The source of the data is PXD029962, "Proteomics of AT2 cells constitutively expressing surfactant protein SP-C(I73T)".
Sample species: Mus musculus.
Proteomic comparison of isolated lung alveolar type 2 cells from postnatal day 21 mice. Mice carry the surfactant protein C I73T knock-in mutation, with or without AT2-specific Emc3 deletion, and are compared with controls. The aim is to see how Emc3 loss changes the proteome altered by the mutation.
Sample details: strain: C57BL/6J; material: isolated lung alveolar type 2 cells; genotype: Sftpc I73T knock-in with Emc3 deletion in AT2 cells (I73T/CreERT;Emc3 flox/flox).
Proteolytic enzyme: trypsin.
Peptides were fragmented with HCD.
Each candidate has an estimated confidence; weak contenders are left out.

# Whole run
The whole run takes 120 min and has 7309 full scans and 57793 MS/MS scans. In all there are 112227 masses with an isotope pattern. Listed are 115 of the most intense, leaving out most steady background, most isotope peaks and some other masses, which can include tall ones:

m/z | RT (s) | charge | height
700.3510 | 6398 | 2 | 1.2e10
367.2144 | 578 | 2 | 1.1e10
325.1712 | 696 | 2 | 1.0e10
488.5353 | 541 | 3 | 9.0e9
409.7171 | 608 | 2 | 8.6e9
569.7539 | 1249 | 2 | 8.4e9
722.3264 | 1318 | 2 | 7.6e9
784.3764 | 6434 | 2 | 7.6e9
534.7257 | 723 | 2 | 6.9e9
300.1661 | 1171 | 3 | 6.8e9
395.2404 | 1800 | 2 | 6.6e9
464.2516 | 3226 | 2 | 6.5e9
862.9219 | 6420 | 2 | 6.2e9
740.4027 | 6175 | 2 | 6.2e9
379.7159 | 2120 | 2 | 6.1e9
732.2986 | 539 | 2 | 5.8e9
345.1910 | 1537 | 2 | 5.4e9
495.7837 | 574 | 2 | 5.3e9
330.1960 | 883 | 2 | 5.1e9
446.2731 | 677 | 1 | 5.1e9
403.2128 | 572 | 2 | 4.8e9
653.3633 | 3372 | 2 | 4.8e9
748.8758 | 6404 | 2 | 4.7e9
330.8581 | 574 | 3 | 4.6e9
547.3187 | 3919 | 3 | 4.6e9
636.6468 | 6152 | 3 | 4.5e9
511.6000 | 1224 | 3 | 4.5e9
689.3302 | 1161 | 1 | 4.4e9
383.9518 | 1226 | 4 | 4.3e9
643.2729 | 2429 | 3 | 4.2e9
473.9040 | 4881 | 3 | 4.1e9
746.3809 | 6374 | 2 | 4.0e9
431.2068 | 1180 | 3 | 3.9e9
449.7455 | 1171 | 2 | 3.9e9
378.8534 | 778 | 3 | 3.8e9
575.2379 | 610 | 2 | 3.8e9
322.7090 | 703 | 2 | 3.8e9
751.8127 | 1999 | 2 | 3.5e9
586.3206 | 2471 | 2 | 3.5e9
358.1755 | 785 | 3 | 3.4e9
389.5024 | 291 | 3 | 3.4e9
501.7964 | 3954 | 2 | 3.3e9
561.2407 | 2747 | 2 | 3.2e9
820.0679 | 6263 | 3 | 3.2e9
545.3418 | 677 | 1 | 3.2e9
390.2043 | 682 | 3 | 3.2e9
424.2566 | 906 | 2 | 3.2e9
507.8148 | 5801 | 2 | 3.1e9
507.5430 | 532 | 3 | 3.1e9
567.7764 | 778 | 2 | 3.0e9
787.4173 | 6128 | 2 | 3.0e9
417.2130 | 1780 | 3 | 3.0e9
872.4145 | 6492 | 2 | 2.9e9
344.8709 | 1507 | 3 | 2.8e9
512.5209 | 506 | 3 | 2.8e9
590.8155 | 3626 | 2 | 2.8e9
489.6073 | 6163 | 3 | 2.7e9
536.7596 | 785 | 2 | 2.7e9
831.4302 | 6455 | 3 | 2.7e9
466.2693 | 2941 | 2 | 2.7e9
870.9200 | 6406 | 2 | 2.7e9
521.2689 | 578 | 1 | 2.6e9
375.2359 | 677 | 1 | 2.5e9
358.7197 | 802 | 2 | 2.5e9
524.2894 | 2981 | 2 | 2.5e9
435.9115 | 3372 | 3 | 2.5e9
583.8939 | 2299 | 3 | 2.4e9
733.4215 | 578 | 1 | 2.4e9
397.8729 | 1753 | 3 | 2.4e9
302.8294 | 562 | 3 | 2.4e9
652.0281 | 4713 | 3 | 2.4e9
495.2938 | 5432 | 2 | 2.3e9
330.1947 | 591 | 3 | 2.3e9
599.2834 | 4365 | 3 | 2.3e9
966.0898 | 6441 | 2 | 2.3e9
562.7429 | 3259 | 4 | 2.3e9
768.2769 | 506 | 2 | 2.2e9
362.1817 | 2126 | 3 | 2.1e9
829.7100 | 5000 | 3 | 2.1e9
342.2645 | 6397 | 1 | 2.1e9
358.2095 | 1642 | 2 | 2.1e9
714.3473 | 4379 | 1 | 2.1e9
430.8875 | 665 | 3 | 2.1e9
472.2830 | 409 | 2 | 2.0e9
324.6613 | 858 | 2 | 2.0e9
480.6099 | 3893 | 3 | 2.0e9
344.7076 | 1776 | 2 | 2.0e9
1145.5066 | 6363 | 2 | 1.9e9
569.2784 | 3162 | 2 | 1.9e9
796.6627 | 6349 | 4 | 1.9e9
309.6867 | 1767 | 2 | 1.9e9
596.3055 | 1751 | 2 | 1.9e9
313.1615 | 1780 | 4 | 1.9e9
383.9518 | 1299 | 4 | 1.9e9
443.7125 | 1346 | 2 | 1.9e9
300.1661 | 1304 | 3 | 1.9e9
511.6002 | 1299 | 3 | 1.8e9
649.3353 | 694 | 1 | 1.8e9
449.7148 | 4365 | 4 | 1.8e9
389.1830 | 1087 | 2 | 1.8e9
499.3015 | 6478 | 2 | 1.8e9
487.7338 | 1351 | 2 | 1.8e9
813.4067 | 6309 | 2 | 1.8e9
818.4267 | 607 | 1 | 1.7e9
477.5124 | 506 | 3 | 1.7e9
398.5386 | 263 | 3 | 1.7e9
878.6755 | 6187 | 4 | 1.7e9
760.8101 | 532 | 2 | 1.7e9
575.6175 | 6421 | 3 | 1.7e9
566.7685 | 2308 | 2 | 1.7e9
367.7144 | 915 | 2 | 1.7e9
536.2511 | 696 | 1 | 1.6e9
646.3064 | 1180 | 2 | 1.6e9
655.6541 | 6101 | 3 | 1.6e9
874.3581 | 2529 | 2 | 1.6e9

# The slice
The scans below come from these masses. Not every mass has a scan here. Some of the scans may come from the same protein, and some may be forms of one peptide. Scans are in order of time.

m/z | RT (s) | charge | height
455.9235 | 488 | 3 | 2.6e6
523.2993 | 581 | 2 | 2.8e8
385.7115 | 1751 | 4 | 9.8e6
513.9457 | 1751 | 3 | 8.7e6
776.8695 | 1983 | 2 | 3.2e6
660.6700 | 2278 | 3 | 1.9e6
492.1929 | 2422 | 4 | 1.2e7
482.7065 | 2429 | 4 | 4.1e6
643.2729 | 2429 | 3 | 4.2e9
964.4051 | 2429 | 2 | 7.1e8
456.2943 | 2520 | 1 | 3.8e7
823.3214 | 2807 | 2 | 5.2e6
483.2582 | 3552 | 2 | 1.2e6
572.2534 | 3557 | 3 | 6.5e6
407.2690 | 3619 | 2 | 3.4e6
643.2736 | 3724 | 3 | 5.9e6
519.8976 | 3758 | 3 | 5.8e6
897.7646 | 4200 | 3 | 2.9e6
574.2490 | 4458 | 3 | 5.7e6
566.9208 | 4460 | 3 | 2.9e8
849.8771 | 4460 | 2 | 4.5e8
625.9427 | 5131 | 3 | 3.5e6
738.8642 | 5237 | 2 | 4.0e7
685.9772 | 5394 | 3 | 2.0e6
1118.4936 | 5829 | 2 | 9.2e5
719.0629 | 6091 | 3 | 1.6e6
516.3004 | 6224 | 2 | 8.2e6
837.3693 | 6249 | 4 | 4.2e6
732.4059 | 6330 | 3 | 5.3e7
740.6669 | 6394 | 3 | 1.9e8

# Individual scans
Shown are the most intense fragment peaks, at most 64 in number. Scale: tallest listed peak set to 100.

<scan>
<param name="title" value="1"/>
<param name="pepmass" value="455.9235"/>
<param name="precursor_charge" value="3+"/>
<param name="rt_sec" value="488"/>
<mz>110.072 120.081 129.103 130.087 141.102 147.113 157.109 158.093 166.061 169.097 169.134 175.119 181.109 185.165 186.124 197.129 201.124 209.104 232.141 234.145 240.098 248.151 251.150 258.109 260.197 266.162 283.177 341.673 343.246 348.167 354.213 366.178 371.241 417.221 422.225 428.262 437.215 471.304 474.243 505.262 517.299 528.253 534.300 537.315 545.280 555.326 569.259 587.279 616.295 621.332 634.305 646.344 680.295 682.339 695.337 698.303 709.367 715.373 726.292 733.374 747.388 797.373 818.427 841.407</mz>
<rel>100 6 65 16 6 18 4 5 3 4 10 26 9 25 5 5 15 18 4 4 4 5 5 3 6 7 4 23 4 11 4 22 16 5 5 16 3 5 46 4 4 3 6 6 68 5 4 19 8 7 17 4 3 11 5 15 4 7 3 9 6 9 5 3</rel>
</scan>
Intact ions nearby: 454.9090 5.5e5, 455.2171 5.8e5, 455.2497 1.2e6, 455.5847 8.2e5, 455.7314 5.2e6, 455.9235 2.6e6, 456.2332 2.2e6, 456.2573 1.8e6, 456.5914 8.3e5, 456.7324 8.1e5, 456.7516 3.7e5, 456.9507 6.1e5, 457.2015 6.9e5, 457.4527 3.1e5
Peaks accounted for:
- 147.113: y_1 +K
- 260.197: y_2 +L
- 517.299: y_4 +EQ
- 646.344: y_5 +E
- 747.388: y_6 +T
- 818.427: y_7 +A
- 266.162: b_2 +HK
- 129.103: y_1-H2O
- 130.087: y_1-NH3
- 248.151: b_2-H2O
- 354.213: internal PK(+57.02)A
- 110.072: imm H
Top hit: HKPK(+57.02)ATEEQLK (prob. 0.70)
From: Albumin (ALB, P02769, Bos taurus), a common contaminant, if the peptide is right

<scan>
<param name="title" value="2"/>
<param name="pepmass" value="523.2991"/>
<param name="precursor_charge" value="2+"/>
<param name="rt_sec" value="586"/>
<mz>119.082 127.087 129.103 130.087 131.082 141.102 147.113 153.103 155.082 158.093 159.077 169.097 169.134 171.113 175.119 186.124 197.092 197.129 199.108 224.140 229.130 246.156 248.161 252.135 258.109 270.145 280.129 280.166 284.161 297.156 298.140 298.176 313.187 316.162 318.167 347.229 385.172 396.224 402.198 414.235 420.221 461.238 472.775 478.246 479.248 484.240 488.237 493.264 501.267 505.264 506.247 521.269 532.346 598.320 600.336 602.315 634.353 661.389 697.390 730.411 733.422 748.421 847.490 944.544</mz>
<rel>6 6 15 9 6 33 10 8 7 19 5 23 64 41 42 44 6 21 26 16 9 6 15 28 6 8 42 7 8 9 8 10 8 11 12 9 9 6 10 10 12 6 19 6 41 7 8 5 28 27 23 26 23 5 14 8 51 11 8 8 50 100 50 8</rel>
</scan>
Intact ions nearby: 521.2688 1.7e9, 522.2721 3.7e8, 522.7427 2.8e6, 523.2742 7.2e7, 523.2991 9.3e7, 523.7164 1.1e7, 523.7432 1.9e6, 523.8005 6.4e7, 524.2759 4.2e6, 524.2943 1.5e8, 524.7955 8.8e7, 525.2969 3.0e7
Peaks accounted for:
- 147.113: y_1 +K
- 248.161: y_2 +T
- 347.229: y_3 +V
- 532.346: y_4 +K(+57.02)
- 661.389: y_5 +E
- 748.421: y_6 +S
- 847.490: y_7 +V
- 944.544: y_8 +P
- 472.775: y_8 2+
- 199.108: b_2 +TP
- 298.176: b_3 +V
- 129.103: y_1-H2O
- 130.087: y_1-NH3
- 730.411: y_6-H2O
- 280.166: b_3-H2O
- 171.113: a_2
- 284.161: internal PVS
- 396.224: internal EK(+57.02)V-H2O
- 402.198: internal SEK(+57.02)
- 414.235: internal EK(+57.02)V
- 501.267: internal VSEK(+57.02)
- 598.320: internal PVSEK(+57.02)
- 697.390: internal PVSEK(+57.02)V
Top hit: TPVSEK(+57.02)VTK (prob. 0.75)
From: Albumin (ALB, P02769, Bos taurus), a common contaminant, if the peptide is right

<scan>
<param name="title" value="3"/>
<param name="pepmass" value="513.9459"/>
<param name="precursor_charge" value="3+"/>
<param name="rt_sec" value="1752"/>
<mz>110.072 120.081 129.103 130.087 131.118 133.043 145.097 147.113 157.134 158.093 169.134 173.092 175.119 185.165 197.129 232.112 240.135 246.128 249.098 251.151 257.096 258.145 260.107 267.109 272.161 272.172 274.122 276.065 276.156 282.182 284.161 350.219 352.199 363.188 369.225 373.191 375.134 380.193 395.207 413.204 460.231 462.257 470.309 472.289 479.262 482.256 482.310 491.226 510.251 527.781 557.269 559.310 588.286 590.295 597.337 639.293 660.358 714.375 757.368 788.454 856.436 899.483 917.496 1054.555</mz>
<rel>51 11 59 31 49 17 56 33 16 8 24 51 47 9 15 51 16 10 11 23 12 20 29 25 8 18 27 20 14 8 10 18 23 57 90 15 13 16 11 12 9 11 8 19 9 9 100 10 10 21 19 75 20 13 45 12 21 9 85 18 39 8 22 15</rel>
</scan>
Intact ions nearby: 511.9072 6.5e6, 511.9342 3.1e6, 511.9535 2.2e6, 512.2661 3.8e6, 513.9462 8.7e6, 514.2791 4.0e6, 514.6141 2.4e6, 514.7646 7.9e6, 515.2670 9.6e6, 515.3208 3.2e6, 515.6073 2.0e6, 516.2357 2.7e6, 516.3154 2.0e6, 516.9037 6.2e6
Peaks accounted for:
- 147.113: y_1 +K
- 276.156: y_2 +E
- 363.188: y_3 +S
- 462.257: y_4 +V
- 559.310: y_5 +P
- 660.358: y_6 +T
- 788.454: y_7 +K
- 917.496: y_8 +E
- 1054.555: y_9 +H
- 527.781: y_9 2+
- 274.122: b_2 +LC(+57.02)
- 373.191: b_3 +V
- 129.103: y_1-H2O
- 130.087: y_1-NH3
- 258.145: y_2-H2O
- 173.092: y_3-H2O 2+
- 899.483: y_8-H2O
- 482.256: b_8-H2O 2+
- 246.128: a_2
- 284.161: internal PVS
- 350.219: internal VLH
- 380.193: internal LHE
- 395.207: internal HEK
- 413.204: internal PVSE
- 479.262: internal VLHE
- 510.251: internal C(+57.02)VLH
- 110.072: imm H
- 133.043: imm C(cam)
Top hit: LC(+57.02)VLHEKTPVSEK (prob. 0.99)
From: Albumin (ALB, P02769, Bos taurus), a common contaminant
Likely co-fragmented peptide: TAVC(+57.02)DIPPR [z=2] - y_1 175.119, b_3 272.161, y_2 272.172, y_3 369.225, y_4 482.310, y_5 597.337, y_6 757.368, y_7 856.436

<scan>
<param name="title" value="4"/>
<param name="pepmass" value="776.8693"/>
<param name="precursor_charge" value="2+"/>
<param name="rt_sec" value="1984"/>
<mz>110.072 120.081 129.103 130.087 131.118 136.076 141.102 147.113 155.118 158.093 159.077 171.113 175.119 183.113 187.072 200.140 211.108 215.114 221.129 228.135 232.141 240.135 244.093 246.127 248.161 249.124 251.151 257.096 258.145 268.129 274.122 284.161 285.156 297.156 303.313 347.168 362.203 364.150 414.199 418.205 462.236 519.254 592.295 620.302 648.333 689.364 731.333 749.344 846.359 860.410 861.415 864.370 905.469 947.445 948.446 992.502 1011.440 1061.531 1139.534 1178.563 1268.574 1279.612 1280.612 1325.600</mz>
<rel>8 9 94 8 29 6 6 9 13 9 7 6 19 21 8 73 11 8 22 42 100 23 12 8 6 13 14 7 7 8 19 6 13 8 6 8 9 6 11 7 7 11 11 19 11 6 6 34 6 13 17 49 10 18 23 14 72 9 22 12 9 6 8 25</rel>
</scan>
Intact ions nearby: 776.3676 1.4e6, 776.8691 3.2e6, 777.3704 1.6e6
Peaks accounted for:
- 175.119: y_1 +R
- 232.141: y_2 +G
- 347.168: y_3 +D
- 418.205: y_4 +A
- 519.254: y_5 +T
- 620.302: y_6 +T
- 749.344: y_7 +E
- 864.370: y_8 +D
- 1011.440: y_9 +F
- 1139.534: y_10 +K
- 1268.574: y_11 +E
- 1325.600: y_12 +G
- 228.135: b_2 +NL
- 285.156: b_3 +G
- 414.199: b_4 +E
- 689.364: b_6 +KF
- 158.093: y_1-NH3
- 215.114: y_2-NH3
- 731.333: y_7-H2O
- 846.359: y_8-H2O
- 211.108: b_2-NH3
- 268.129: b_3-NH3
- 200.140: a_2
- 159.077: internal GE-CO
- 171.113: internal LG
- 187.072: internal GE
- 240.135: internal EK-H2O
- 244.093: internal ADG
- 258.145: internal EK
- 462.236: internal GEKF
- 120.081: imm F
Top hit: NLGEKFDETTADGR (prob. 0.99)
From: Fatty acid-binding protein 5 (Fabp5, Q05816)

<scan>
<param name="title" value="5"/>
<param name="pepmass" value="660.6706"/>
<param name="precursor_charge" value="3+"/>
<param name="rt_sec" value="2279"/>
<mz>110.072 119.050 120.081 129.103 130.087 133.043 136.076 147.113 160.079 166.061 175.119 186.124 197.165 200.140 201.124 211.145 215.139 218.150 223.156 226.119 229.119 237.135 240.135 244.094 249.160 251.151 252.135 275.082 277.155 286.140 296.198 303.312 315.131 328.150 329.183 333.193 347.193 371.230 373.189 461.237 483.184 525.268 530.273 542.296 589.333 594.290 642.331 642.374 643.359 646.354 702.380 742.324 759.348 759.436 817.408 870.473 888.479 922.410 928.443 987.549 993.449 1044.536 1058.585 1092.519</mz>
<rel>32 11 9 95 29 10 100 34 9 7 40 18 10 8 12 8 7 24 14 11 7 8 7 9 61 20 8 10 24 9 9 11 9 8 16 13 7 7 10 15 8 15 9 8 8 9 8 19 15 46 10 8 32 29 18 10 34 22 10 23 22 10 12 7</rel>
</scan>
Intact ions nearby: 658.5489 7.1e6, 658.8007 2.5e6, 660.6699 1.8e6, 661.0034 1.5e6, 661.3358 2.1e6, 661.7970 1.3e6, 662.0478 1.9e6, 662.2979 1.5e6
Peaks accounted for:
- 147.113: y_1 +K
- 218.150: y_2 +A
- 347.193: y_3 +E
- 461.237: y_4 +N
- 589.333: y_5 +K
- 646.354: y_6 +G
- 759.436: y_7 +L
- 888.479: y_8 +E
- 987.549: y_9 +V
- 1058.585: y_10 +A
- 371.230: b_3 +KIE
- 759.348: b_6 +NC(+57.02)N
- 922.410: b_7 +Y
- 993.449: b_8 +A
- 1092.519: b_9 +V
- 817.408: b_14 2+
- 129.103: y_1-H2O
- 130.087: y_1-NH3
- 200.140: y_2-H2O
- 201.124: y_2-NH3
- 329.183: y_3-H2O
- 870.473: y_8-H2O
- 742.324: b_6-NH3
- 186.124: internal GK
- 229.119: internal VE
- 244.094: internal EN
- 275.082: internal NC(+57.02)
- 315.131: internal NEA
- 133.043: imm C(cam)
- 136.076: imm Y
Top hit: KIENC(+57.02)NYAVELGKNEAK (prob. 0.99)
From: Plastin-1 (Pls1, Q3V0K9)

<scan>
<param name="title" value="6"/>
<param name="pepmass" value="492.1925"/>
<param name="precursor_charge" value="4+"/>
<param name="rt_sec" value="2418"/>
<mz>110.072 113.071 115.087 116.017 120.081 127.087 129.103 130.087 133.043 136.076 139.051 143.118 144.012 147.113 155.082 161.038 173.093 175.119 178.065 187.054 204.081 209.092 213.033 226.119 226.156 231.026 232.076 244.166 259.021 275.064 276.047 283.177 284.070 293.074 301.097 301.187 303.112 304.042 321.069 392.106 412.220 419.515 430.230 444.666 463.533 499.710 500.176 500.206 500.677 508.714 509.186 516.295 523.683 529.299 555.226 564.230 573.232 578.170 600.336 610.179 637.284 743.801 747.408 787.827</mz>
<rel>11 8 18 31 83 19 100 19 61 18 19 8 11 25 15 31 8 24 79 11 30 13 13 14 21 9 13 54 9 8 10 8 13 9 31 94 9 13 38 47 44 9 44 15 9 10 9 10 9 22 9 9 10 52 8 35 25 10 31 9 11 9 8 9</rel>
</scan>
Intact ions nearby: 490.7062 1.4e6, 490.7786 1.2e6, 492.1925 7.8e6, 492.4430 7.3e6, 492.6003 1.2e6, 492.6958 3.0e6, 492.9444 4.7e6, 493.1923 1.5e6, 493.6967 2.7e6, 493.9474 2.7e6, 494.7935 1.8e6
Peaks accounted for: -
Top hit: no confident match

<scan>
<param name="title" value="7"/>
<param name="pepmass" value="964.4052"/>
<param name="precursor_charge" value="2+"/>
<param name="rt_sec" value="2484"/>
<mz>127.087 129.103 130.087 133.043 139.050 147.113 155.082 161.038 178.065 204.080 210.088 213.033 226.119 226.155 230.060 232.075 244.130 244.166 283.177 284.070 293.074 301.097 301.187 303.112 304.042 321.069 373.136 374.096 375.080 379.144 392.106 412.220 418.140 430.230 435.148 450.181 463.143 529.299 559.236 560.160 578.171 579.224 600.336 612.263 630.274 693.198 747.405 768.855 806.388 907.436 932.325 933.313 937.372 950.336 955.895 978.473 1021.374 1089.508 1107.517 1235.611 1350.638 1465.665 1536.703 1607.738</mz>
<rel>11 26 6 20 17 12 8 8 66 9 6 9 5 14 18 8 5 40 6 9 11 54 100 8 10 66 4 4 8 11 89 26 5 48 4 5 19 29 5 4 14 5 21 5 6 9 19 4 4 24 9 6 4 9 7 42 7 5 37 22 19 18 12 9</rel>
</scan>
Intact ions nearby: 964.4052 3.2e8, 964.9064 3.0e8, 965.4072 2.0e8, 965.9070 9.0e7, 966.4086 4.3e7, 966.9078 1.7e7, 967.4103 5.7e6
Peaks accounted for:
- 147.113: y_1 +K
- 244.166: y_2 +P
- 301.187: y_3 +G
- 430.230: y_4 +E
- 529.299: y_5 +V
- 600.336: y_6 +A
- 747.405: y_7 +F
- 907.436: y_8 +C(+57.02)
- 978.473: y_9 +A
- 1107.517: y_10 +E
- 1235.611: y_11 +K
- 1350.638: y_12 +D
- 1465.665: y_13 +D
- 1536.703: y_14 +A
- 768.855: y_14 2+
- 1607.738: y_15 +A
- 321.069: b_2 +C(+57.02)C(+57.02)
- 392.106: b_3 +A
- 463.143: b_4 +A
- 578.171: b_5 +D
- 693.198: b_6 +D
- 950.336: b_8 +KE
- 1021.374: b_9 +A
- 129.103: y_1-H2O
- 130.087: y_1-NH3
- 226.155: y_2-H2O
- 283.177: y_3-H2O
- 412.220: y_4-H2O
- 1089.508: y_10-H2O
- 374.096: b_3-H2O
- 560.160: b_5-H2O
- 932.325: b_8-H2O
- 933.313: b_8-NH3
- 133.043: a_1
- 293.074: a_2
- 435.148: a_4
- 955.895: precursor-NH3 2+
- 127.087: internal GP-CO
- 155.082: internal GP
- 204.080: internal C(+57.02)A-CO
- 232.075: internal C(+57.02)A
- 244.130: internal DK
- 303.112: internal C(+57.02)AA
- 373.136: internal AADD
- 379.144: internal AC(+57.02)F
- 418.140: internal C(+57.02)AAD
- 450.181: internal AC(+57.02)FA
Top hit: C(+57.02)C(+57.02)AADDKEAC(+57.02)FAVEGPK (prob. 0.99)
From: Albumin (ALB, P02769, Bos taurus), a common contaminant

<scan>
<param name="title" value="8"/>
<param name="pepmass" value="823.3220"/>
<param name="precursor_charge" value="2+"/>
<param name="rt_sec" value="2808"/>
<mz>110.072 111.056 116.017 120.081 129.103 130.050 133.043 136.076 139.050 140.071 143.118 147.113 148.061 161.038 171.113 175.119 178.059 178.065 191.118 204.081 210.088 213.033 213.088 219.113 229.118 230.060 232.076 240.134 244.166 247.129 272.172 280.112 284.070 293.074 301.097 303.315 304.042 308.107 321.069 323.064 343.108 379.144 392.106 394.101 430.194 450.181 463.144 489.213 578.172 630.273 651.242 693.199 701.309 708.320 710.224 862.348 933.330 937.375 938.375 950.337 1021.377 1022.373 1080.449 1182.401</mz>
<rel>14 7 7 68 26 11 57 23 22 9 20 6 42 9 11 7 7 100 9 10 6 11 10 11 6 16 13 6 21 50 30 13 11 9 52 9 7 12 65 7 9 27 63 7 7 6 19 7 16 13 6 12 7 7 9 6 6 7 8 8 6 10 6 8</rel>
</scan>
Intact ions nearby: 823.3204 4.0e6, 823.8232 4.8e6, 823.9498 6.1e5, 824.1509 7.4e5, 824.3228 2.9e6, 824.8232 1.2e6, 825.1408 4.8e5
Against scan 7, this peptide measures about 282.17 Da lighter. Shared peaks include that scan's b_2, b_3, b_4, b_5, b_6, b_8 and b_9. Shifted by that mass: scan 7's y_4 to 148.061 (y_1 here), y_5 to 247.129 (y_2 here).
Peaks accounted for:
- 148.061: y_1 +E
- 247.129: y_2 +V
- 321.069: b_2 +C(+57.02)C(+57.02)
- 392.106: b_3 +A
- 463.144: b_4 +A
- 578.172: b_5 +D
- 693.199: b_6 +D
- 950.337: b_8 +KE
- 1021.377: b_9 +A
- 130.050: y_1-H2O
- 229.118: y_2-H2O
- 133.043: a_1
- 293.074: a_2
- 379.144: internal AC(+57.02)F
- 430.194: internal ADDK
- 450.181: internal AC(+57.02)FA
- 489.213: internal KEAC(+57.02)
- 120.081: imm F
Top hit: C(+57.02)C(+57.02)AADDKEAC(+57.02)FAVE (prob. 0.99)
From: Albumin (ALB, P02769, Bos taurus), a common contaminant

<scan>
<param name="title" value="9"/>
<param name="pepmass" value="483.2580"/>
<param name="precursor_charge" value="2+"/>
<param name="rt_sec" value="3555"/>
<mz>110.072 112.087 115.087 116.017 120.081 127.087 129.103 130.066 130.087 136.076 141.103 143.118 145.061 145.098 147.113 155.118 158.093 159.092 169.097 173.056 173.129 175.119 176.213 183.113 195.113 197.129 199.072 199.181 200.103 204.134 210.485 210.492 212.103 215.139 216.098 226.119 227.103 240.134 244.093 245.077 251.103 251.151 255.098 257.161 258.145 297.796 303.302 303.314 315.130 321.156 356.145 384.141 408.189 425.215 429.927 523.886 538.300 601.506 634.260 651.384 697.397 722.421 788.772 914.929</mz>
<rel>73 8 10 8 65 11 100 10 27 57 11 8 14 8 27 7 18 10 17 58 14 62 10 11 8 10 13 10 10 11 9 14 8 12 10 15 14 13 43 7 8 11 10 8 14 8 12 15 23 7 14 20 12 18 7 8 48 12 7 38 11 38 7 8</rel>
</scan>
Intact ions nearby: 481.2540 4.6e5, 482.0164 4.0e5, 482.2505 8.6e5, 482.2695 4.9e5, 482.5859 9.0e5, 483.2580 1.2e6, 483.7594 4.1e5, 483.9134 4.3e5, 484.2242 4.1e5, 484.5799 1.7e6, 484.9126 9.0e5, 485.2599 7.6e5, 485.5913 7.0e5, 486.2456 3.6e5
Peaks accounted for:
- 175.119: y_1 +R
- 425.215: y_3 +SY
- 538.300: y_4 +L
- 651.384: y_5 +I
- 722.421: y_6 +A
- 173.056: b_2 +DG
- 244.093: b_3 +A
- 315.130: b_4 +A
- 158.093: y_1-NH3
- 321.156: y_2-NH3
- 408.189: y_3-NH3
- 145.061: a_2
- 216.098: a_3
- 200.103: internal GAA
- 112.087: imm R-NH3
- 136.076: imm Y
Top hit: DGAAILSYR (prob. 0.99)
From: Nuclear pore membrane glycoprotein 210 (Nup210, Q9QY81)

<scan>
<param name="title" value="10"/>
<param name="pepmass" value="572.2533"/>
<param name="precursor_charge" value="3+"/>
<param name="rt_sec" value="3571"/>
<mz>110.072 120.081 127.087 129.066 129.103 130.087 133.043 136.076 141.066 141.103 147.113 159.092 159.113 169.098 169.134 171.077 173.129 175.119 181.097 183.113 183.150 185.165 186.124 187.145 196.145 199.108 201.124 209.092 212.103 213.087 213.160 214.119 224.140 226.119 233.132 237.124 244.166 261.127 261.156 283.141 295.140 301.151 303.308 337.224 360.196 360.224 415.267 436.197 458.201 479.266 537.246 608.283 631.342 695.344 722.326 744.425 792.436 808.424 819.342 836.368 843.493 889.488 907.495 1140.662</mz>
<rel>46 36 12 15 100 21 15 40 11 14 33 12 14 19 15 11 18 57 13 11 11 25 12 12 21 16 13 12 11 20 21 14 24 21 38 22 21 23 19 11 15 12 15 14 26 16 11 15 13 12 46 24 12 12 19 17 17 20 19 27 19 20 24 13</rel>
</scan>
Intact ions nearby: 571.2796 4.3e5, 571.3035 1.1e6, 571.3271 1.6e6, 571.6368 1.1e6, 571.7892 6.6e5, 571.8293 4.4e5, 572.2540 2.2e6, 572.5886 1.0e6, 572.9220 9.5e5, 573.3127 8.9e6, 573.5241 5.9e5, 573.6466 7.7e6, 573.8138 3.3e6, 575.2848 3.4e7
Peaks accounted for:
- 175.119: y_1 +R
- 436.197: y_3 +C(+57.02)T
- 537.246: y_4 +T
- 608.283: y_5 +A
- 722.326: y_6 +N
- 836.368: y_7 +N
- 261.127: b_2 +M(+15.99)I
- 360.196: b_3 +V
- 819.342: y_7-NH3
- 233.132: a_2
- 133.043: imm C(cam)
Top hit: M(+15.99)IVEC(+57.02)VMNNATC(+57.02)TR (prob. 0.98)
From: Fatty acid-binding protein 5 (Fabp5, Q05816)

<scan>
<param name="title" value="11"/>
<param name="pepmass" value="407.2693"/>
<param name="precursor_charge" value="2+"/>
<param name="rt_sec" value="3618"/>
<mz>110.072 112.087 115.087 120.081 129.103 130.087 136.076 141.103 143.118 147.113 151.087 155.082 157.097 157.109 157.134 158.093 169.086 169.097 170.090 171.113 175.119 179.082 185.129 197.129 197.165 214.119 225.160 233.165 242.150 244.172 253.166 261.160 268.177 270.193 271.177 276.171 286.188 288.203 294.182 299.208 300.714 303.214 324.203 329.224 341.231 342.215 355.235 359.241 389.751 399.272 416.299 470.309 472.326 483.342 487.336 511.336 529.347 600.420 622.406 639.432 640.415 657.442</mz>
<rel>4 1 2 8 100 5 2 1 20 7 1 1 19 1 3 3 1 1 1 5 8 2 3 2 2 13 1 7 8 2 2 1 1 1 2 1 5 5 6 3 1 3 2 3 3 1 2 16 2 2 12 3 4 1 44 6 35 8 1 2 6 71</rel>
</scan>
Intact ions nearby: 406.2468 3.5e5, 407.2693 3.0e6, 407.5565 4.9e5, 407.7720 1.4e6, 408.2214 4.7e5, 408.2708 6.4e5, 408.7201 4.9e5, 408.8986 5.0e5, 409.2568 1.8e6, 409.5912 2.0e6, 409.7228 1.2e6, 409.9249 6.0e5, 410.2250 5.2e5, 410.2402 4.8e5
Peaks accounted for:
- 147.113: y_1 +K
- 303.214: y_2 +R
- 416.299: y_3 +L
- 487.336: y_4 +A
- 244.172: y_4 2+
- 600.420: y_5 +L
- 300.714: y_5 2+
- 657.442: y_6 +G
- 329.224: y_6 2+
- 157.097: b_2 +GV
- 214.119: b_3 +G
- 130.087: y_1-NH3
- 286.188: y_2-NH3
- 399.272: y_3-NH3
- 470.309: y_4-NH3
- 640.415: y_6-NH3
- 129.103: a_2
- 143.118: internal GL-CO
- 157.134: internal LA-CO
- 171.113: internal GL
- 185.129: internal LA
- 242.150: internal GLA
- 270.193: internal LR
- 341.231: internal ALR
- 355.235: internal GLAL
- 112.087: imm R-NH3
Top hit: GVGLALRK (prob. 0.99)
From: Fatty acid-binding protein 5 (Fabp5, Q05816)

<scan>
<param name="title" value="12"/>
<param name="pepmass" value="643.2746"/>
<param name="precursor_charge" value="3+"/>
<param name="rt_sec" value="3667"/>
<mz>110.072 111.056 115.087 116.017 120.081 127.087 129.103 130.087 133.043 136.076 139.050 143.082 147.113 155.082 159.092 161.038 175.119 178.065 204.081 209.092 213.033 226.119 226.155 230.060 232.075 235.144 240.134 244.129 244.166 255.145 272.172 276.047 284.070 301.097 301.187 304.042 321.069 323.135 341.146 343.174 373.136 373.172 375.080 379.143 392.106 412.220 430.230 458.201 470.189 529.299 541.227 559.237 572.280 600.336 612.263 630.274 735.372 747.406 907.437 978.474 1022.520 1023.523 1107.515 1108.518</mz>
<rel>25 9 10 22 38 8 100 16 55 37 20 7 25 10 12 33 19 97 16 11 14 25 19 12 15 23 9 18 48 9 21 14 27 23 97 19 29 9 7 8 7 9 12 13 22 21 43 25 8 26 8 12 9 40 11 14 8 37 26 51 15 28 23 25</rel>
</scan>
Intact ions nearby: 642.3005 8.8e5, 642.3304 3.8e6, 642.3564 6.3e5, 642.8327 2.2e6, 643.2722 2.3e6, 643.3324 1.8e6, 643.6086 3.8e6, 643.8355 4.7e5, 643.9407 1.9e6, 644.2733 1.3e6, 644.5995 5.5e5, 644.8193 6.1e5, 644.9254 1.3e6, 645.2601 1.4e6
Same neutral mass as scan 7, in a different charge state, but 20 min later. The peaks in common include scan 7's y_3, y_4, y_5, y_6, y_7, y_8, y_9 and y_10.
Peaks accounted for:
- 147.113: y_1 +K
- 244.166: y_2 +P
- 301.187: y_3 +G
- 430.230: y_4 +E
- 529.299: y_5 +V
- 600.336: y_6 +A
- 747.406: y_7 +F
- 907.437: y_8 +C(+57.02)
- 978.474: y_9 +A
- 1107.515: y_10 +E
- 321.069: b_2 +C(+57.02)C(+57.02)
- 392.106: b_3 +A
- 129.103: y_1-H2O
- 130.087: y_1-NH3
- 226.155: y_2-H2O
- 412.220: y_4-H2O
- 133.043: a_1
- 373.136: internal AADD
- 373.172: internal DKE
- 379.143: internal AC(+57.02)F
- 120.081: imm F
- 1108.518: y_10 13C
Top hit: C(+57.02)C(+57.02)AADDKEAC(+57.02)FAVEGPK (prob. 0.99)
From: Albumin (ALB, P02769, Bos taurus), a common contaminant

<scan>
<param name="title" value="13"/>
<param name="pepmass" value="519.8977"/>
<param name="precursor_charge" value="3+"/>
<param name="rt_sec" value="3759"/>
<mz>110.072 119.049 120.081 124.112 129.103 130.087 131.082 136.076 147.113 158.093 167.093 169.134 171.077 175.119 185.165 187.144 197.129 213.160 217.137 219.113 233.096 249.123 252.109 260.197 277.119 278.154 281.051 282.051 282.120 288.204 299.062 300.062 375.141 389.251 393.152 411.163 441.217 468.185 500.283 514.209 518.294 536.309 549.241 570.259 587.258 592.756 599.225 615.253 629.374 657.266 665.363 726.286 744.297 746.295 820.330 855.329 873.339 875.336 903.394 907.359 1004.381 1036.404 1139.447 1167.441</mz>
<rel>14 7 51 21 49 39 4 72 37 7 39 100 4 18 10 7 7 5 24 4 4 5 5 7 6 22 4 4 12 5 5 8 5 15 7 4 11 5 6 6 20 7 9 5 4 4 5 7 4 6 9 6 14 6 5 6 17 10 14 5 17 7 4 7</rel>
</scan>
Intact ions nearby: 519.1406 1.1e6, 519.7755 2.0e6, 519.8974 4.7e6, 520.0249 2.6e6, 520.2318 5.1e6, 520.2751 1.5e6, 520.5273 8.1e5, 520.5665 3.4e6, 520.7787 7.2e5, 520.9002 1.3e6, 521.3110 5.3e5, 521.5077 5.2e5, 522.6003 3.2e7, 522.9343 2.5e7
Peaks accounted for:
- 147.113: y_1 +K
- 278.154: y_2 +M
- 441.217: y_3 +Y
- 570.259: y_4 +E
- 903.394: y_7 +GFE
- 549.241: y_8 2+ +H(+57.02)
- 592.756: y_9 2+ +S
- 129.103: y_1-H2O
- 130.087: y_1-NH3
- 277.119: y_4-NH3 2+
- 217.137: a_2
- 393.152: internal ESH(+57.02)-H2O
- 411.163: internal ESH(+57.02)
- 468.185: internal ESH(+57.02)G
- 110.072: imm H
- 120.081: imm F
- 136.076: imm Y
Top hit: LMESH(+57.02)GFEEYMK (prob. 0.65)
From: Fatty acid-binding protein 5 (Fabp5, Q05816), if the peptide is right

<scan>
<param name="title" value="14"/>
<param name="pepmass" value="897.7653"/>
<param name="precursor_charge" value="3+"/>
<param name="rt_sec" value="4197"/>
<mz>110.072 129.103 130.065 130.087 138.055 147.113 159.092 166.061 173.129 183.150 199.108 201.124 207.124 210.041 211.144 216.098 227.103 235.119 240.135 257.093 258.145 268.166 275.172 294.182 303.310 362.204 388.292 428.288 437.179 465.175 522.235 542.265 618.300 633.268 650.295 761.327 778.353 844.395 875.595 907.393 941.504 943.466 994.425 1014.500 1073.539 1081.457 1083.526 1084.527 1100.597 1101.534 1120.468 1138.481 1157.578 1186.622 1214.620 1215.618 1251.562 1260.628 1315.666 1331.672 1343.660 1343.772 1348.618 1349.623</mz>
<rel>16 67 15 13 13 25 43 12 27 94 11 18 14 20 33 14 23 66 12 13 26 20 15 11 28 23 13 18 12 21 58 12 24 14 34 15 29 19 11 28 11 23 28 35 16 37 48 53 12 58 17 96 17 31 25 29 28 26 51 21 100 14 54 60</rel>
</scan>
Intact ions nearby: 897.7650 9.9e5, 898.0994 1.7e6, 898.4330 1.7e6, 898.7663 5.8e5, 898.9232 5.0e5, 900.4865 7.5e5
Peaks accounted for:
- 147.113: y_1 +K
- 275.172: y_2 +Q
- 362.204: y_3 +S
- 522.235: y_4 +C(+57.02)
- 650.295: y_5 +Q
- 778.353: y_6 +Q
- 907.393: y_7 +E
- 994.425: y_8 +S
- 1081.457: y_9 +S
- 1138.481: y_10 +G
- 1251.562: y_11 +L
- 1348.618: y_12 +P
- 618.300: b_5
- 844.395: b_7 +PE
- 943.466: b_8 +V
- 1014.500: b_9 +A
- 1101.534: b_10 +S
- 1214.620: b_11 +I
- 1343.660: b_12 +E
- 129.103: y_1-H2O
- 130.087: y_1-NH3
- 258.145: y_2-NH3
- 633.268: y_5-NH3
- 761.327: y_6-NH3
- 1120.468: y_10-H2O
- 1083.526: b_10-H2O
- 542.265: b_10-H2O 2+
- 1073.539: a_10
- 1186.622: a_11
- 1315.666: a_12
- 173.129: internal SI-CO
- 183.150: internal PL-CO
- 199.108: internal PE-CO
- 201.124: internal SI
- 211.144: internal PL
- 216.098: internal SQ
- 227.103: internal PE
- 268.166: internal PLG
- 159.092: imm W
- 1084.527: b_10-H2O 13C
- 1215.618: b_11 13C
- 1349.623: y_12 13C
Top hit: WSSTRPEVASIEPLGSSEQQC(+57.02)SQK (prob. 0.99)
From: Nuclear pore membrane glycoprotein 210 (Nup210, Q9QY81)

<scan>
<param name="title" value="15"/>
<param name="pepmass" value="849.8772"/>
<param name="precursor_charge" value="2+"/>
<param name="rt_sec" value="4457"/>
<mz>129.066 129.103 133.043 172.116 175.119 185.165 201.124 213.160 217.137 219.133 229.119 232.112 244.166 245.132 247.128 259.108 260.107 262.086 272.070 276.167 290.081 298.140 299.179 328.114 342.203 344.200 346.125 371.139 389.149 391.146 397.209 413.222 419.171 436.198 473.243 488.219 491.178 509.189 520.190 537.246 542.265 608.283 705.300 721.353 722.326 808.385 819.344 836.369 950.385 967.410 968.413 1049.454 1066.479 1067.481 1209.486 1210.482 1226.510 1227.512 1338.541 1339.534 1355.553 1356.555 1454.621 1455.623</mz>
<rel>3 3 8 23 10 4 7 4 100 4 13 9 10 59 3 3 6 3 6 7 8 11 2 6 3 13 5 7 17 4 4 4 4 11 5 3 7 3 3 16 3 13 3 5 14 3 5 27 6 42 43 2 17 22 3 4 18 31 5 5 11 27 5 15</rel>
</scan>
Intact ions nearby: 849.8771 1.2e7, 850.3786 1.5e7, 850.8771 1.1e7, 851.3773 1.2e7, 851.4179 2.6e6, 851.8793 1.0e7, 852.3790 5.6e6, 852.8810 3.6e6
Relative to scan 10, this peptide measures about 16.00 Da lighter. Shared peaks include scan 10's y_1, y_3, y_4, y_5, y_6 and y_7. Moved by the same mass: scan 10's b_2 to 245.132, b_3 to 344.200.
Peaks accounted for:
- 175.119: y_1 +R
- 276.167: y_2 +T
- 436.198: y_3 +C(+57.02)
- 537.246: y_4 +T
- 608.283: y_5 +A
- 722.326: y_6 +N
- 836.369: y_7 +N
- 967.410: y_8 +M
- 1066.479: y_9 +V
- 1226.510: y_10 +C(+57.02)
- 1355.553: y_11 +E
- 1454.621: y_12 +V
- 245.132: b_2 +MI
- 344.200: b_3 +V
- 473.243: b_4 +E
- 419.171: y_3-NH3
- 705.300: y_6-NH3
- 819.344: y_7-NH3
- 950.385: y_8-NH3
- 1049.454: y_9-NH3
- 1209.486: y_10-NH3
- 217.137: a_2
- 185.165: internal IV-CO
- 201.124: internal VE-CO
- 213.160: internal IV
- 229.119: internal VE
- 232.112: internal C(+57.02)V-CO
- 260.107: internal C(+57.02)V
- 262.086: internal TC(+57.02)
- 272.070: internal EC(+57.02)-H2O
- 290.081: internal EC(+57.02)
- 342.203: internal IVE
- 371.139: internal VEC(+57.02)-H2O
- 389.149: internal VEC(+57.02)
- 391.146: internal C(+57.02)VM
- 488.219: internal VEC(+57.02)V
- 520.190: internal EC(+57.02)VM
- 133.043: imm C(cam)
- 968.413: y_8 13C
- 1067.481: y_9 13C
- 1210.482: y_10-NH3 13C
Top hit: MIVEC(+57.02)VMNNATC(+57.02)TR (prob. 0.99)
From: Fatty acid-binding protein 5 (Fabp5, Q05816)

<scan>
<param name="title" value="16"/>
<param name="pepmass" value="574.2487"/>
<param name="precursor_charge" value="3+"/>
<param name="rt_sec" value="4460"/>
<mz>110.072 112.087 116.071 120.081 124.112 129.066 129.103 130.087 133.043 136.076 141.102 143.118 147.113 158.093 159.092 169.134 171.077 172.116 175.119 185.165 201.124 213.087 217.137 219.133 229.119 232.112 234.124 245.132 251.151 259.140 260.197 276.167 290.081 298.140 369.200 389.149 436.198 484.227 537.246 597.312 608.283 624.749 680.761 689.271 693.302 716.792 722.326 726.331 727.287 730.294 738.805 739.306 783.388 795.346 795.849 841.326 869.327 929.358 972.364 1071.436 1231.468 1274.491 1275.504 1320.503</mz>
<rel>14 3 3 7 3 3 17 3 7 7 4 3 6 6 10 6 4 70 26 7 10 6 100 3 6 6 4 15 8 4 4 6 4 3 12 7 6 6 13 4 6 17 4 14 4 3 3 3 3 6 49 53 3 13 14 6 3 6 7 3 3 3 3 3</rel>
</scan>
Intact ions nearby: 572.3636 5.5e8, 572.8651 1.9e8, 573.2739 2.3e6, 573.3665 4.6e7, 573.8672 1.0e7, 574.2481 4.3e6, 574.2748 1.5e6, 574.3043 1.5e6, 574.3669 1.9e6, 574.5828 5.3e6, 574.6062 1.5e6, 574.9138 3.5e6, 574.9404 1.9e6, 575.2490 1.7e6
Relative to scan 15, the neutral mass is about 21.98 Da heavier. Shared peaks include scan 15's b_2, y_1, y_2, y_3, y_4, y_5 and y_6.
Peaks accounted for:
- 175.119: y_1 +R
- 276.167: y_2 +T
- 436.198: y_3 +C(+57.02)
- 537.246: y_4 +T
- 608.283: y_5 +A
- 722.326: y_6 +N
- 689.271: y_11 2+
- 738.805: y_12 2+ +V
- 795.346: y_13 2+ +I
- 245.132: b_2 +MI
- 158.093: y_1-NH3
- 259.140: y_2-NH3
- 680.761: y_11-NH3 2+
- 730.294: y_12-NH3 2+
- 217.137: a_2
- 112.087: imm R-NH3
- 133.043: imm C(cam)
- 739.306: y_12 2+ 13C
- 795.849: y_13 2+ 13C
Top hit: MIVEC(+57.02)VMNNATC(+57.02)TR, carrying a sodium ion in place of a proton (+21.982 Da) at an undetermined site (prob. 0.90)
From: Fatty acid-binding protein 5 (Fabp5, Q05816)

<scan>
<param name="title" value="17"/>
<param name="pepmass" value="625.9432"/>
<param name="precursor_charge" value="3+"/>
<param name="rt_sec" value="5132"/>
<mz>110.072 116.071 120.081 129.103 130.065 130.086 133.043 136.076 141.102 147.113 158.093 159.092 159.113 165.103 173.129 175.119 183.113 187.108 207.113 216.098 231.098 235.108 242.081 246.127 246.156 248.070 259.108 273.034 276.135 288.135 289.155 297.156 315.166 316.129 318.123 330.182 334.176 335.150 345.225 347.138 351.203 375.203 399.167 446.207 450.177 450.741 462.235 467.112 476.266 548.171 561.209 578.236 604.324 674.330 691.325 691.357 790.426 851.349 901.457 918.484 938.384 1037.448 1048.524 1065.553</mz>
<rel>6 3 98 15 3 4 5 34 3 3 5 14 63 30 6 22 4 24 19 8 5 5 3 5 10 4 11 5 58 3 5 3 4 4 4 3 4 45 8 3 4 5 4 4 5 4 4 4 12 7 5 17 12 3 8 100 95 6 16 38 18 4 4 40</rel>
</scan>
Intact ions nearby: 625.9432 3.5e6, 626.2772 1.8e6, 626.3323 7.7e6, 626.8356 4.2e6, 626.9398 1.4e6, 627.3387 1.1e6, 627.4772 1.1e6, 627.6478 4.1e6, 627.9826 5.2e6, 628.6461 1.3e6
Peaks accounted for:
- 175.119: y_1 +R
- 335.150: y_2 +C(+57.02)
- 450.177: y_3 +D
- 578.236: y_4 +Q
- 691.325: y_5 +L
- 851.349: y_6 +C(+57.02)
- 938.384: y_7 +S
- 1037.448: y_8 +V
- 235.108: b_2 +AY
- 158.093: y_1-NH3
- 318.123: y_2-NH3
- 561.209: y_4-NH3
- 207.113: a_2
- 347.138: internal VSC(+57.02)
- 133.043: imm C(cam)
- 136.076: imm Y
- 159.092: imm W
Top hit: AYSTWETVSC(+57.02)LQDC(+57.02)R (prob. 0.99)
From: Acyl-coenzyme A oxidase-like protein (Acoxl, Q9DBS4)
Likely co-fragmented peptide: SVFQVSQMVAR [z=2] - b_2 187.108, y_2 246.156, b_3 334.176, y_3 345.225, b_4 462.235, y_4 476.266, y_5 604.324, y_6 691.357, y_7 790.426, y_8 918.484, y_9 1065.553

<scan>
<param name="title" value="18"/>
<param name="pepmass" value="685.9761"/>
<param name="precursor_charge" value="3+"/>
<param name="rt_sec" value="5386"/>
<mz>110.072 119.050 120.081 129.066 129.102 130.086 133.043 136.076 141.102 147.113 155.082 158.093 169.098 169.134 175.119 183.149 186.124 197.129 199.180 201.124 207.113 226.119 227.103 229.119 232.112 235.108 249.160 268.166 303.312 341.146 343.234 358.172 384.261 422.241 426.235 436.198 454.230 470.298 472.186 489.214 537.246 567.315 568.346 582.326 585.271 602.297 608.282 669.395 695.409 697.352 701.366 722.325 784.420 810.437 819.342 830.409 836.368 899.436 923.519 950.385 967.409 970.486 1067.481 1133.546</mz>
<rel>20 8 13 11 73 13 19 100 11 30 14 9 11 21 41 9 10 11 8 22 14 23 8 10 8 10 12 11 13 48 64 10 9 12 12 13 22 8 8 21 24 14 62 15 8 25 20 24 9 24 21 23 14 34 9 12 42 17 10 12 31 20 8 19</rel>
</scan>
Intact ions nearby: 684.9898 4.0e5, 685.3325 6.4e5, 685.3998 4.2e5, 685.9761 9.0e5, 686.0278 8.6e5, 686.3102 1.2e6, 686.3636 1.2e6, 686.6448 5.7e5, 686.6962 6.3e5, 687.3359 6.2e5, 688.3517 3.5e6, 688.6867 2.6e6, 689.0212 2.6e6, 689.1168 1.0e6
Compared with scan 15, the neutral mass is about 357.17 Da heavier. Shared peaks include that scan's y_1, y_3, y_4, y_5, y_6, y_7 and y_8. Moved by the same mass: that scan's b_2 to 602.297 (b_5 here), b_3 to 701.366 (b_6 here), b_4 to 830.409 (b_7 here).
Peaks accounted for:
- 175.119: y_1 +R
- 436.198: y_3 +C(+57.02)T
- 537.246: y_4 +T
- 608.282: y_5 +A
- 722.325: y_6 +N
- 836.368: y_7 +N
- 967.409: y_8 +M
- 358.172: b_3 +(+57.02)-DGK
- 489.214: b_4 +M
- 602.297: b_5 +I
- 701.366: b_6 +V
- 830.409: b_7 +E
- 158.093: y_1-NH3
- 819.342: y_7-NH3
- 950.385: y_8-NH3
- 341.146: b_3-NH3
- 472.186: b_4-NH3
- 585.271: b_5-NH3
- 133.043: imm C(cam)
Top hit: (+57.02)-DGKMIVEC(+57.02)VMNNATC(+57.02)TR (prob. 0.55) / DGK(+57.02)MIVEC(+57.02)VMNNATC(+57.02)TR (prob. 0.20)
Localization is not certain.
From: Fatty acid-binding protein 5 (Fabp5, Q05816), if the peptide is right

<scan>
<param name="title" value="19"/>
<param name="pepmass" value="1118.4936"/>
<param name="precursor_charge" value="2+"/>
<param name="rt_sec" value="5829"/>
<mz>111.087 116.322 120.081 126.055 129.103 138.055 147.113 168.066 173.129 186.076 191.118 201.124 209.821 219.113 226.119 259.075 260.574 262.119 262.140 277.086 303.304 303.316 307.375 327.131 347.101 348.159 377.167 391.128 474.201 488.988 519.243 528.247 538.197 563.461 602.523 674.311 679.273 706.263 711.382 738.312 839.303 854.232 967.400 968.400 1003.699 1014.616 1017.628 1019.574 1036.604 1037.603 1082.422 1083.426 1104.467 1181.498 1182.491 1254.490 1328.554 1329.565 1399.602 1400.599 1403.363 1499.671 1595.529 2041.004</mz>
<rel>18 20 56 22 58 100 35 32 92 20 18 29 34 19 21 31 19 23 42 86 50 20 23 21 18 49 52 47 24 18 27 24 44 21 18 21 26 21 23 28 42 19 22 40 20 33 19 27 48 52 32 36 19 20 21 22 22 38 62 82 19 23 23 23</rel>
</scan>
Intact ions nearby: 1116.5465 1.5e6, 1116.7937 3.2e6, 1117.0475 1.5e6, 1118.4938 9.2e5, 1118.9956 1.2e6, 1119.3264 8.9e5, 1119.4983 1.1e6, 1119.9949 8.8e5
Peaks accounted for:
- 147.113: y_1 +K
- 262.140: y_2 +D
- 377.167: y_3 +D
- 519.243: y_5 +AA
- 679.273: y_6 +C(+57.02)
- 839.303: y_7 +C(+57.02)
- 967.400: y_8 +K
- 1082.422: y_9 +D
- 1181.498: y_10 +V
- 1328.554: y_11 +F
- 1399.602: y_12 +A
- 201.124: b_2 +TV
- 348.159: b_3 +M(+15.99)
- 738.312: b_6 +ENF
- 129.103: y_1-H2O
- 674.311: b_6-CH4SO
- 173.129: a_2
- 391.128: internal M(+15.99)EN
- 538.197: internal M(+15.99)ENF
- 120.081: imm F
- 1083.426: y_9 13C
- 1182.491: y_10 13C
- 1400.599: y_12 13C
Top hit: TVM(+15.99)ENFVAFVDKC(+57.02)C(+57.02)AADDK (prob. 0.99)
From: Albumin (ALB, P02769, Bos taurus), a common contaminant

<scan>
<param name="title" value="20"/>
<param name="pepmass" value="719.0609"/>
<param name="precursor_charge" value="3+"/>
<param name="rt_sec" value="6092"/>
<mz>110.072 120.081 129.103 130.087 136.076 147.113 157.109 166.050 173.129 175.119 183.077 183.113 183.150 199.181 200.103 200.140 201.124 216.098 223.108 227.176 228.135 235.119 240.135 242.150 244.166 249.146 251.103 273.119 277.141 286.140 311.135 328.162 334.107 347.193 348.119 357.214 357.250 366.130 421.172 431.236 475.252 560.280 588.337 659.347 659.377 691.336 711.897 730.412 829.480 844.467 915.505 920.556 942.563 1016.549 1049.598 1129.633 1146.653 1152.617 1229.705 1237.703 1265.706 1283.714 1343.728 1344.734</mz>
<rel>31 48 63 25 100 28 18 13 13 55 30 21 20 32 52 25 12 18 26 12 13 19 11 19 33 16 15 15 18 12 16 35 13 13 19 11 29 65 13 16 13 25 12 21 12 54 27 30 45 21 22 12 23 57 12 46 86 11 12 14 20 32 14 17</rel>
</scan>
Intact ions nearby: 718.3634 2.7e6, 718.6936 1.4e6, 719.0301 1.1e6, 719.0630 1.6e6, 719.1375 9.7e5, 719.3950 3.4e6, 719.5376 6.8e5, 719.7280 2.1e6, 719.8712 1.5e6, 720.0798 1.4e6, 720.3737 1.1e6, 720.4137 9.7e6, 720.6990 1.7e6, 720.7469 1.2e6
Peaks accounted for:
- 175.119: y_1 +R
- 431.236: y_4 +NAA
- 560.280: y_5 +E
- 659.347: y_6 +V
- 844.467: y_7 +K(+57.02)
- 915.505: y_8 +A
- 1016.549: y_9 +T
- 1129.633: y_10 +L
- 1343.728: y_12 +DV
- 200.103: b_2 +AQ
- 328.162: b_3 +Q
- 157.109: y_1-H2O
- 183.077: b_2-NH3
- 311.135: b_3-NH3
- 273.119: internal SQG
- 286.140: internal GLD
- 1344.734: y_12 13C
Top hit: AQQVSQGLDVLTAK(+57.02)VENAAR (prob. 0.90)
From: Vinculin (Vcl, Q64727)

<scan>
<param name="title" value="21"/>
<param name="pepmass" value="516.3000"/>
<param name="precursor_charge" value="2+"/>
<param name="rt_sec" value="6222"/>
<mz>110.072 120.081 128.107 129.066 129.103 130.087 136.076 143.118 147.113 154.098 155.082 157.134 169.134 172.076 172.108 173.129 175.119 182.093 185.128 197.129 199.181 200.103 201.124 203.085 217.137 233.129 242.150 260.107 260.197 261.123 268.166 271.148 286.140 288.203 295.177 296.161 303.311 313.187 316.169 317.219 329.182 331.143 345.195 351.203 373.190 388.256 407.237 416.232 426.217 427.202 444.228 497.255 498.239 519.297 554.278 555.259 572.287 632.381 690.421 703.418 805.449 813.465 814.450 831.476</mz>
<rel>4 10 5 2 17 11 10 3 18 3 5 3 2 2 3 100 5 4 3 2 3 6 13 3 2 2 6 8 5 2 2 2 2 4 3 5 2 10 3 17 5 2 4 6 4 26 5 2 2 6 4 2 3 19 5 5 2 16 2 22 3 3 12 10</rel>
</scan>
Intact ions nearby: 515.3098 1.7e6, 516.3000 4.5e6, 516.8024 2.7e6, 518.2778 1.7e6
Peaks accounted for:
- 147.113: y_1 +K
- 260.197: y_2 +L
- 317.219: y_3 +G
- 388.256: y_4 +A
- 519.297: y_5 +M
- 632.381: y_6 +L
- 703.418: y_7 +A
- 831.476: y_8 +Q
- 201.124: b_2 +SL
- 329.182: b_3 +Q
- 129.103: y_1-H2O
- 130.087: y_1-NH3
- 814.450: y_8-NH3
- 173.129: a_2
- 129.066: internal AG
- 157.134: internal AL-CO
- 172.108: internal QA-CO
- 185.128: internal AL
- 200.103: internal QA
- 203.085: internal MA
- 242.150: internal LQ
- 260.107: internal MAG
- 313.187: internal LQA
- 316.169: internal ALM
- 373.190: internal LMAG
- 444.228: internal QALM
Top hit: SLQALMAGLK (prob. 0.99)
From: Acyl-coenzyme A oxidase-like protein (Acoxl, Q9DBS4)

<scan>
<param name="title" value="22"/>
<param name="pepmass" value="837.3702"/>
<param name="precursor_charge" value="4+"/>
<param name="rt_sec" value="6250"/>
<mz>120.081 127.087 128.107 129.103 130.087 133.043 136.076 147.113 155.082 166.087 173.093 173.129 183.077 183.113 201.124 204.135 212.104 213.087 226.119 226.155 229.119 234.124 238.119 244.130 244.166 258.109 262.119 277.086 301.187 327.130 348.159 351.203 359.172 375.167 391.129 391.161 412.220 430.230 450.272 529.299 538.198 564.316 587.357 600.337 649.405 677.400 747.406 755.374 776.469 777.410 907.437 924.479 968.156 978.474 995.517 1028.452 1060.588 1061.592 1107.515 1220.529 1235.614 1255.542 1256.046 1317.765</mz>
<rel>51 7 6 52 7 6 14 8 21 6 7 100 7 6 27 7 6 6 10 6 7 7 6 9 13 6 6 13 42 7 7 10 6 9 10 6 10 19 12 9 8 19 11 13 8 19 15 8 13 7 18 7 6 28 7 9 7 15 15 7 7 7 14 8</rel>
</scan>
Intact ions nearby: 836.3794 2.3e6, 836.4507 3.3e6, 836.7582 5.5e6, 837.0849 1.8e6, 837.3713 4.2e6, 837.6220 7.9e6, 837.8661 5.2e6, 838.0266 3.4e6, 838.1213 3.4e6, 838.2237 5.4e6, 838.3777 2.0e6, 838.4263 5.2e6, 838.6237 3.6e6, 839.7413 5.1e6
Against scan 19, the neutral mass is about 1110.48 Da heavier. Shared peaks include scan 19's b_2, b_3 and y_1.
Peaks accounted for:
- 147.113: y_1 +K
- 244.166: y_2 +P
- 301.187: y_3 +G
- 430.230: y_4 +E
- 529.299: y_5 +V
- 600.337: y_6 +A
- 747.406: y_7 +F
- 907.437: y_8 +C(+57.02)
- 978.474: y_9 +A
- 1107.515: y_10 +E
- 1235.614: y_11 +K
- 1028.452: y_18 2+
- 1255.542: y_22 2+
- 201.124: b_2 +TV
- 348.159: b_3 +M(+15.99)
- 129.103: y_1-H2O
- 130.087: y_1-NH3
- 226.155: y_2-H2O
- 412.220: y_4-H2O
- 183.113: b_2-H2O
- 173.129: a_2
- 127.087: internal GP-CO
- 155.082: internal GP
- 229.119: internal VE
- 234.124: internal NF-CO
- 244.130: internal DK
- 258.109: internal AAD
- 262.119: internal NF
- 277.086: internal M(+15.99)E
- 391.129: internal M(+15.99)EN
- 391.161: internal ENF
- 538.198: internal M(+15.99)ENF
- 120.081: imm F
- 133.043: imm C(cam)
- 1256.046: y_22 2+ 13C
Top hit: TVM(+15.99)ENFVAFVDKC(+57.02)C(+57.02)AADDKEAC(+57.02)FAVEGPK plus a sodium ion in place of a proton (+21.982 Da), site not determined (prob. 0.90)
From: Albumin (ALB, P02769, Bos taurus), a common contaminant

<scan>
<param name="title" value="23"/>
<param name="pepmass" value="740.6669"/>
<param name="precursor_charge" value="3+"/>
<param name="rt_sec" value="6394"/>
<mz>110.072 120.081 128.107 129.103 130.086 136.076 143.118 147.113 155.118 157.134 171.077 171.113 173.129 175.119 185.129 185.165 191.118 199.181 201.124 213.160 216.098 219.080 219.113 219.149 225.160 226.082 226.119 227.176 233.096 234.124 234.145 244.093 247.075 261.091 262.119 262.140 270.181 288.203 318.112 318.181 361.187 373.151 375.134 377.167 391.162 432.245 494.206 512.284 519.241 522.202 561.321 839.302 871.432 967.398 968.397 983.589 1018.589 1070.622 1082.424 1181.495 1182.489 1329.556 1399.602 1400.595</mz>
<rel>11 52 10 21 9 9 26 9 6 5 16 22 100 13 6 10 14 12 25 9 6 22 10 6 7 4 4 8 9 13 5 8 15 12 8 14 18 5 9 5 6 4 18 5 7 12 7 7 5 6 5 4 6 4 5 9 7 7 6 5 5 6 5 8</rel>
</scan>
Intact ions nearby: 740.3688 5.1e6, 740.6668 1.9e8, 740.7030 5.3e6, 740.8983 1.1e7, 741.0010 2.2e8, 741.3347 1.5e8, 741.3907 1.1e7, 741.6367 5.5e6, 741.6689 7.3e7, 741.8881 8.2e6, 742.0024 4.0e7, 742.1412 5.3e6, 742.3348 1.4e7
Relative to scan 19, the neutral mass is about 15.99 Da lighter. The peaks in common include that scan's y_2, y_3, y_5, y_7, y_8, y_9, y_10 and y_12.
Peaks accounted for:
- 147.113: y_1 +K
- 262.140: y_2 +D
- 377.167: y_3 +D
- 519.241: y_5 +AA
- 839.302: y_7 +C(+57.02)C(+57.02)
- 967.398: y_8 +K
- 1082.424: y_9 +D
- 1181.495: y_10 +V
- 1399.602: y_12 +AF
- 201.124: b_2 +TV
- 129.103: y_1-H2O
- 130.086: y_1-NH3
- 173.129: a_2
- 318.181: internal FVA
- 361.187: internal NFV
- 373.151: internal ENF-H2O
- 375.134: internal MEN
- 391.162: internal ENF
- 522.202: internal MENF
- 120.081: imm F
- 968.397: y_8 13C
- 1182.489: y_10 13C
- 1400.595: y_12 13C
Top hit: TVMENFVAFVDKC(+57.02)C(+57.02)AADDK (prob. 0.99)
From: Albumin (ALB, P02769, Bos taurus), a common contaminant

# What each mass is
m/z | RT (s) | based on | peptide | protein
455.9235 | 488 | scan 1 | HKPK(+57.02)ATEEQLK (uncertain) | ALB of Bos taurus, a contaminant, if the peptide is right
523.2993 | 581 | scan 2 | TPVSEK(+57.02)VTK (uncertain) | ALB of Bos taurus, a contaminant, if the peptide is right
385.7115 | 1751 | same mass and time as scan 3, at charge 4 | LC(+57.02)VLHEKTPVSEK | ALB of Bos taurus, a contaminant
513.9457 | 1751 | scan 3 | LC(+57.02)VLHEKTPVSEK | ALB of Bos taurus, a contaminant
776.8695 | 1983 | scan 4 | NLGEKFDETTADGR | Fabp5
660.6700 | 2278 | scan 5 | KIENC(+57.02)NYAVELGKNEAK | Pls1
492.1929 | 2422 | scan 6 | not assigned | -
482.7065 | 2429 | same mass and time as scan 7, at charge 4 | C(+57.02)C(+57.02)AADDKEAC(+57.02)FAVEGPK | ALB of Bos taurus, a contaminant
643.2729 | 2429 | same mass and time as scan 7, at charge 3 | C(+57.02)C(+57.02)AADDKEAC(+57.02)FAVEGPK | ALB of Bos taurus, a contaminant
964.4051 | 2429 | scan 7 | C(+57.02)C(+57.02)AADDKEAC(+57.02)FAVEGPK | ALB of Bos taurus, a contaminant
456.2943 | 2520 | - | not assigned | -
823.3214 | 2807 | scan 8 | C(+57.02)C(+57.02)AADDKEAC(+57.02)FAVE | ALB of Bos taurus, a contaminant
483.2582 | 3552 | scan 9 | DGAAILSYR | Nup210
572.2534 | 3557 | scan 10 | M(+15.99)IVEC(+57.02)VMNNATC(+57.02)TR | Fabp5
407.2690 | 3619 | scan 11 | GVGLALRK | Fabp5
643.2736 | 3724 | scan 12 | C(+57.02)C(+57.02)AADDKEAC(+57.02)FAVEGPK | ALB of Bos taurus, a contaminant
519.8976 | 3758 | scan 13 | LMESH(+57.02)GFEEYMK (uncertain) | Fabp5, if the peptide is right
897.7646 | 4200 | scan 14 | WSSTRPEVASIEPLGSSEQQC(+57.02)SQK | Nup210
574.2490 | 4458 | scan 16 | MIVEC(+57.02)VMNNATC(+57.02)TR with a sodium ion in place of a proton (+21.982 Da) (unlocalised) | Fabp5
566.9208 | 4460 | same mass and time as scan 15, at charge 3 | MIVEC(+57.02)VMNNATC(+57.02)TR | Fabp5
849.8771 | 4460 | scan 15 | MIVEC(+57.02)VMNNATC(+57.02)TR | Fabp5
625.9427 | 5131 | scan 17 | AYSTWETVSC(+57.02)LQDC(+57.02)R | Acoxl
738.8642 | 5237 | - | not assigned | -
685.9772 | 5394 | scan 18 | (+57.02)-DGKMIVEC(+57.02)VMNNATC(+57.02)TR (uncertain) | Fabp5, if the peptide is right
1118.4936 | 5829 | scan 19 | TVM(+15.99)ENFVAFVDKC(+57.02)C(+57.02)AADDK | ALB of Bos taurus, a contaminant
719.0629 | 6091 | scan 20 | AQQVSQGLDVLTAK(+57.02)VENAAR | Vcl
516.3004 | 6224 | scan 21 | SLQALMAGLK | Acoxl
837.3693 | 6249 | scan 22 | TVM(+15.99)ENFVAFVDKC(+57.02)C(+57.02)AADDKEAC(+57.02)FAVEGPK + a sodium ion in place of a proton (+21.982 Da) (site open) | ALB of Bos taurus, a contaminant
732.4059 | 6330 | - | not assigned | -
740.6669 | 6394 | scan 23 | TVMENFVAFVDKC(+57.02)C(+57.02)AADDK | ALB of Bos taurus, a contaminant

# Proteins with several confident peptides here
- Scans 3, 7, 8, 12, 19, 22 and 23: 5 peptides of Albumin (ALB, P02769, Bos taurus), a common contaminant. These scans cover residues 483-495 and 569-597 of its 607 residues. Scans 1 and 2 may belong here too.
- Scans 4, 10, 11, 15 and 16: 3 peptides of Fatty acid-binding protein 5 (Fabp5, Q05816). These scans cover residues 27-34, 68-81 and 116-129 of its 135 residues. Scans 13 and 18 may belong here too.
- Scans 9 and 14: 2 peptides of Nuclear pore membrane glycoprotein 210 (Nup210, Q9QY81). These scans cover residues 56-79 and 1313-1321 of its 1886 residues.
- Scans 17 and 21: 2 peptides of Acyl-coenzyme A oxidase-like protein (Acoxl, Q9DBS4). These scans cover residues 349-373 of its 632 residues.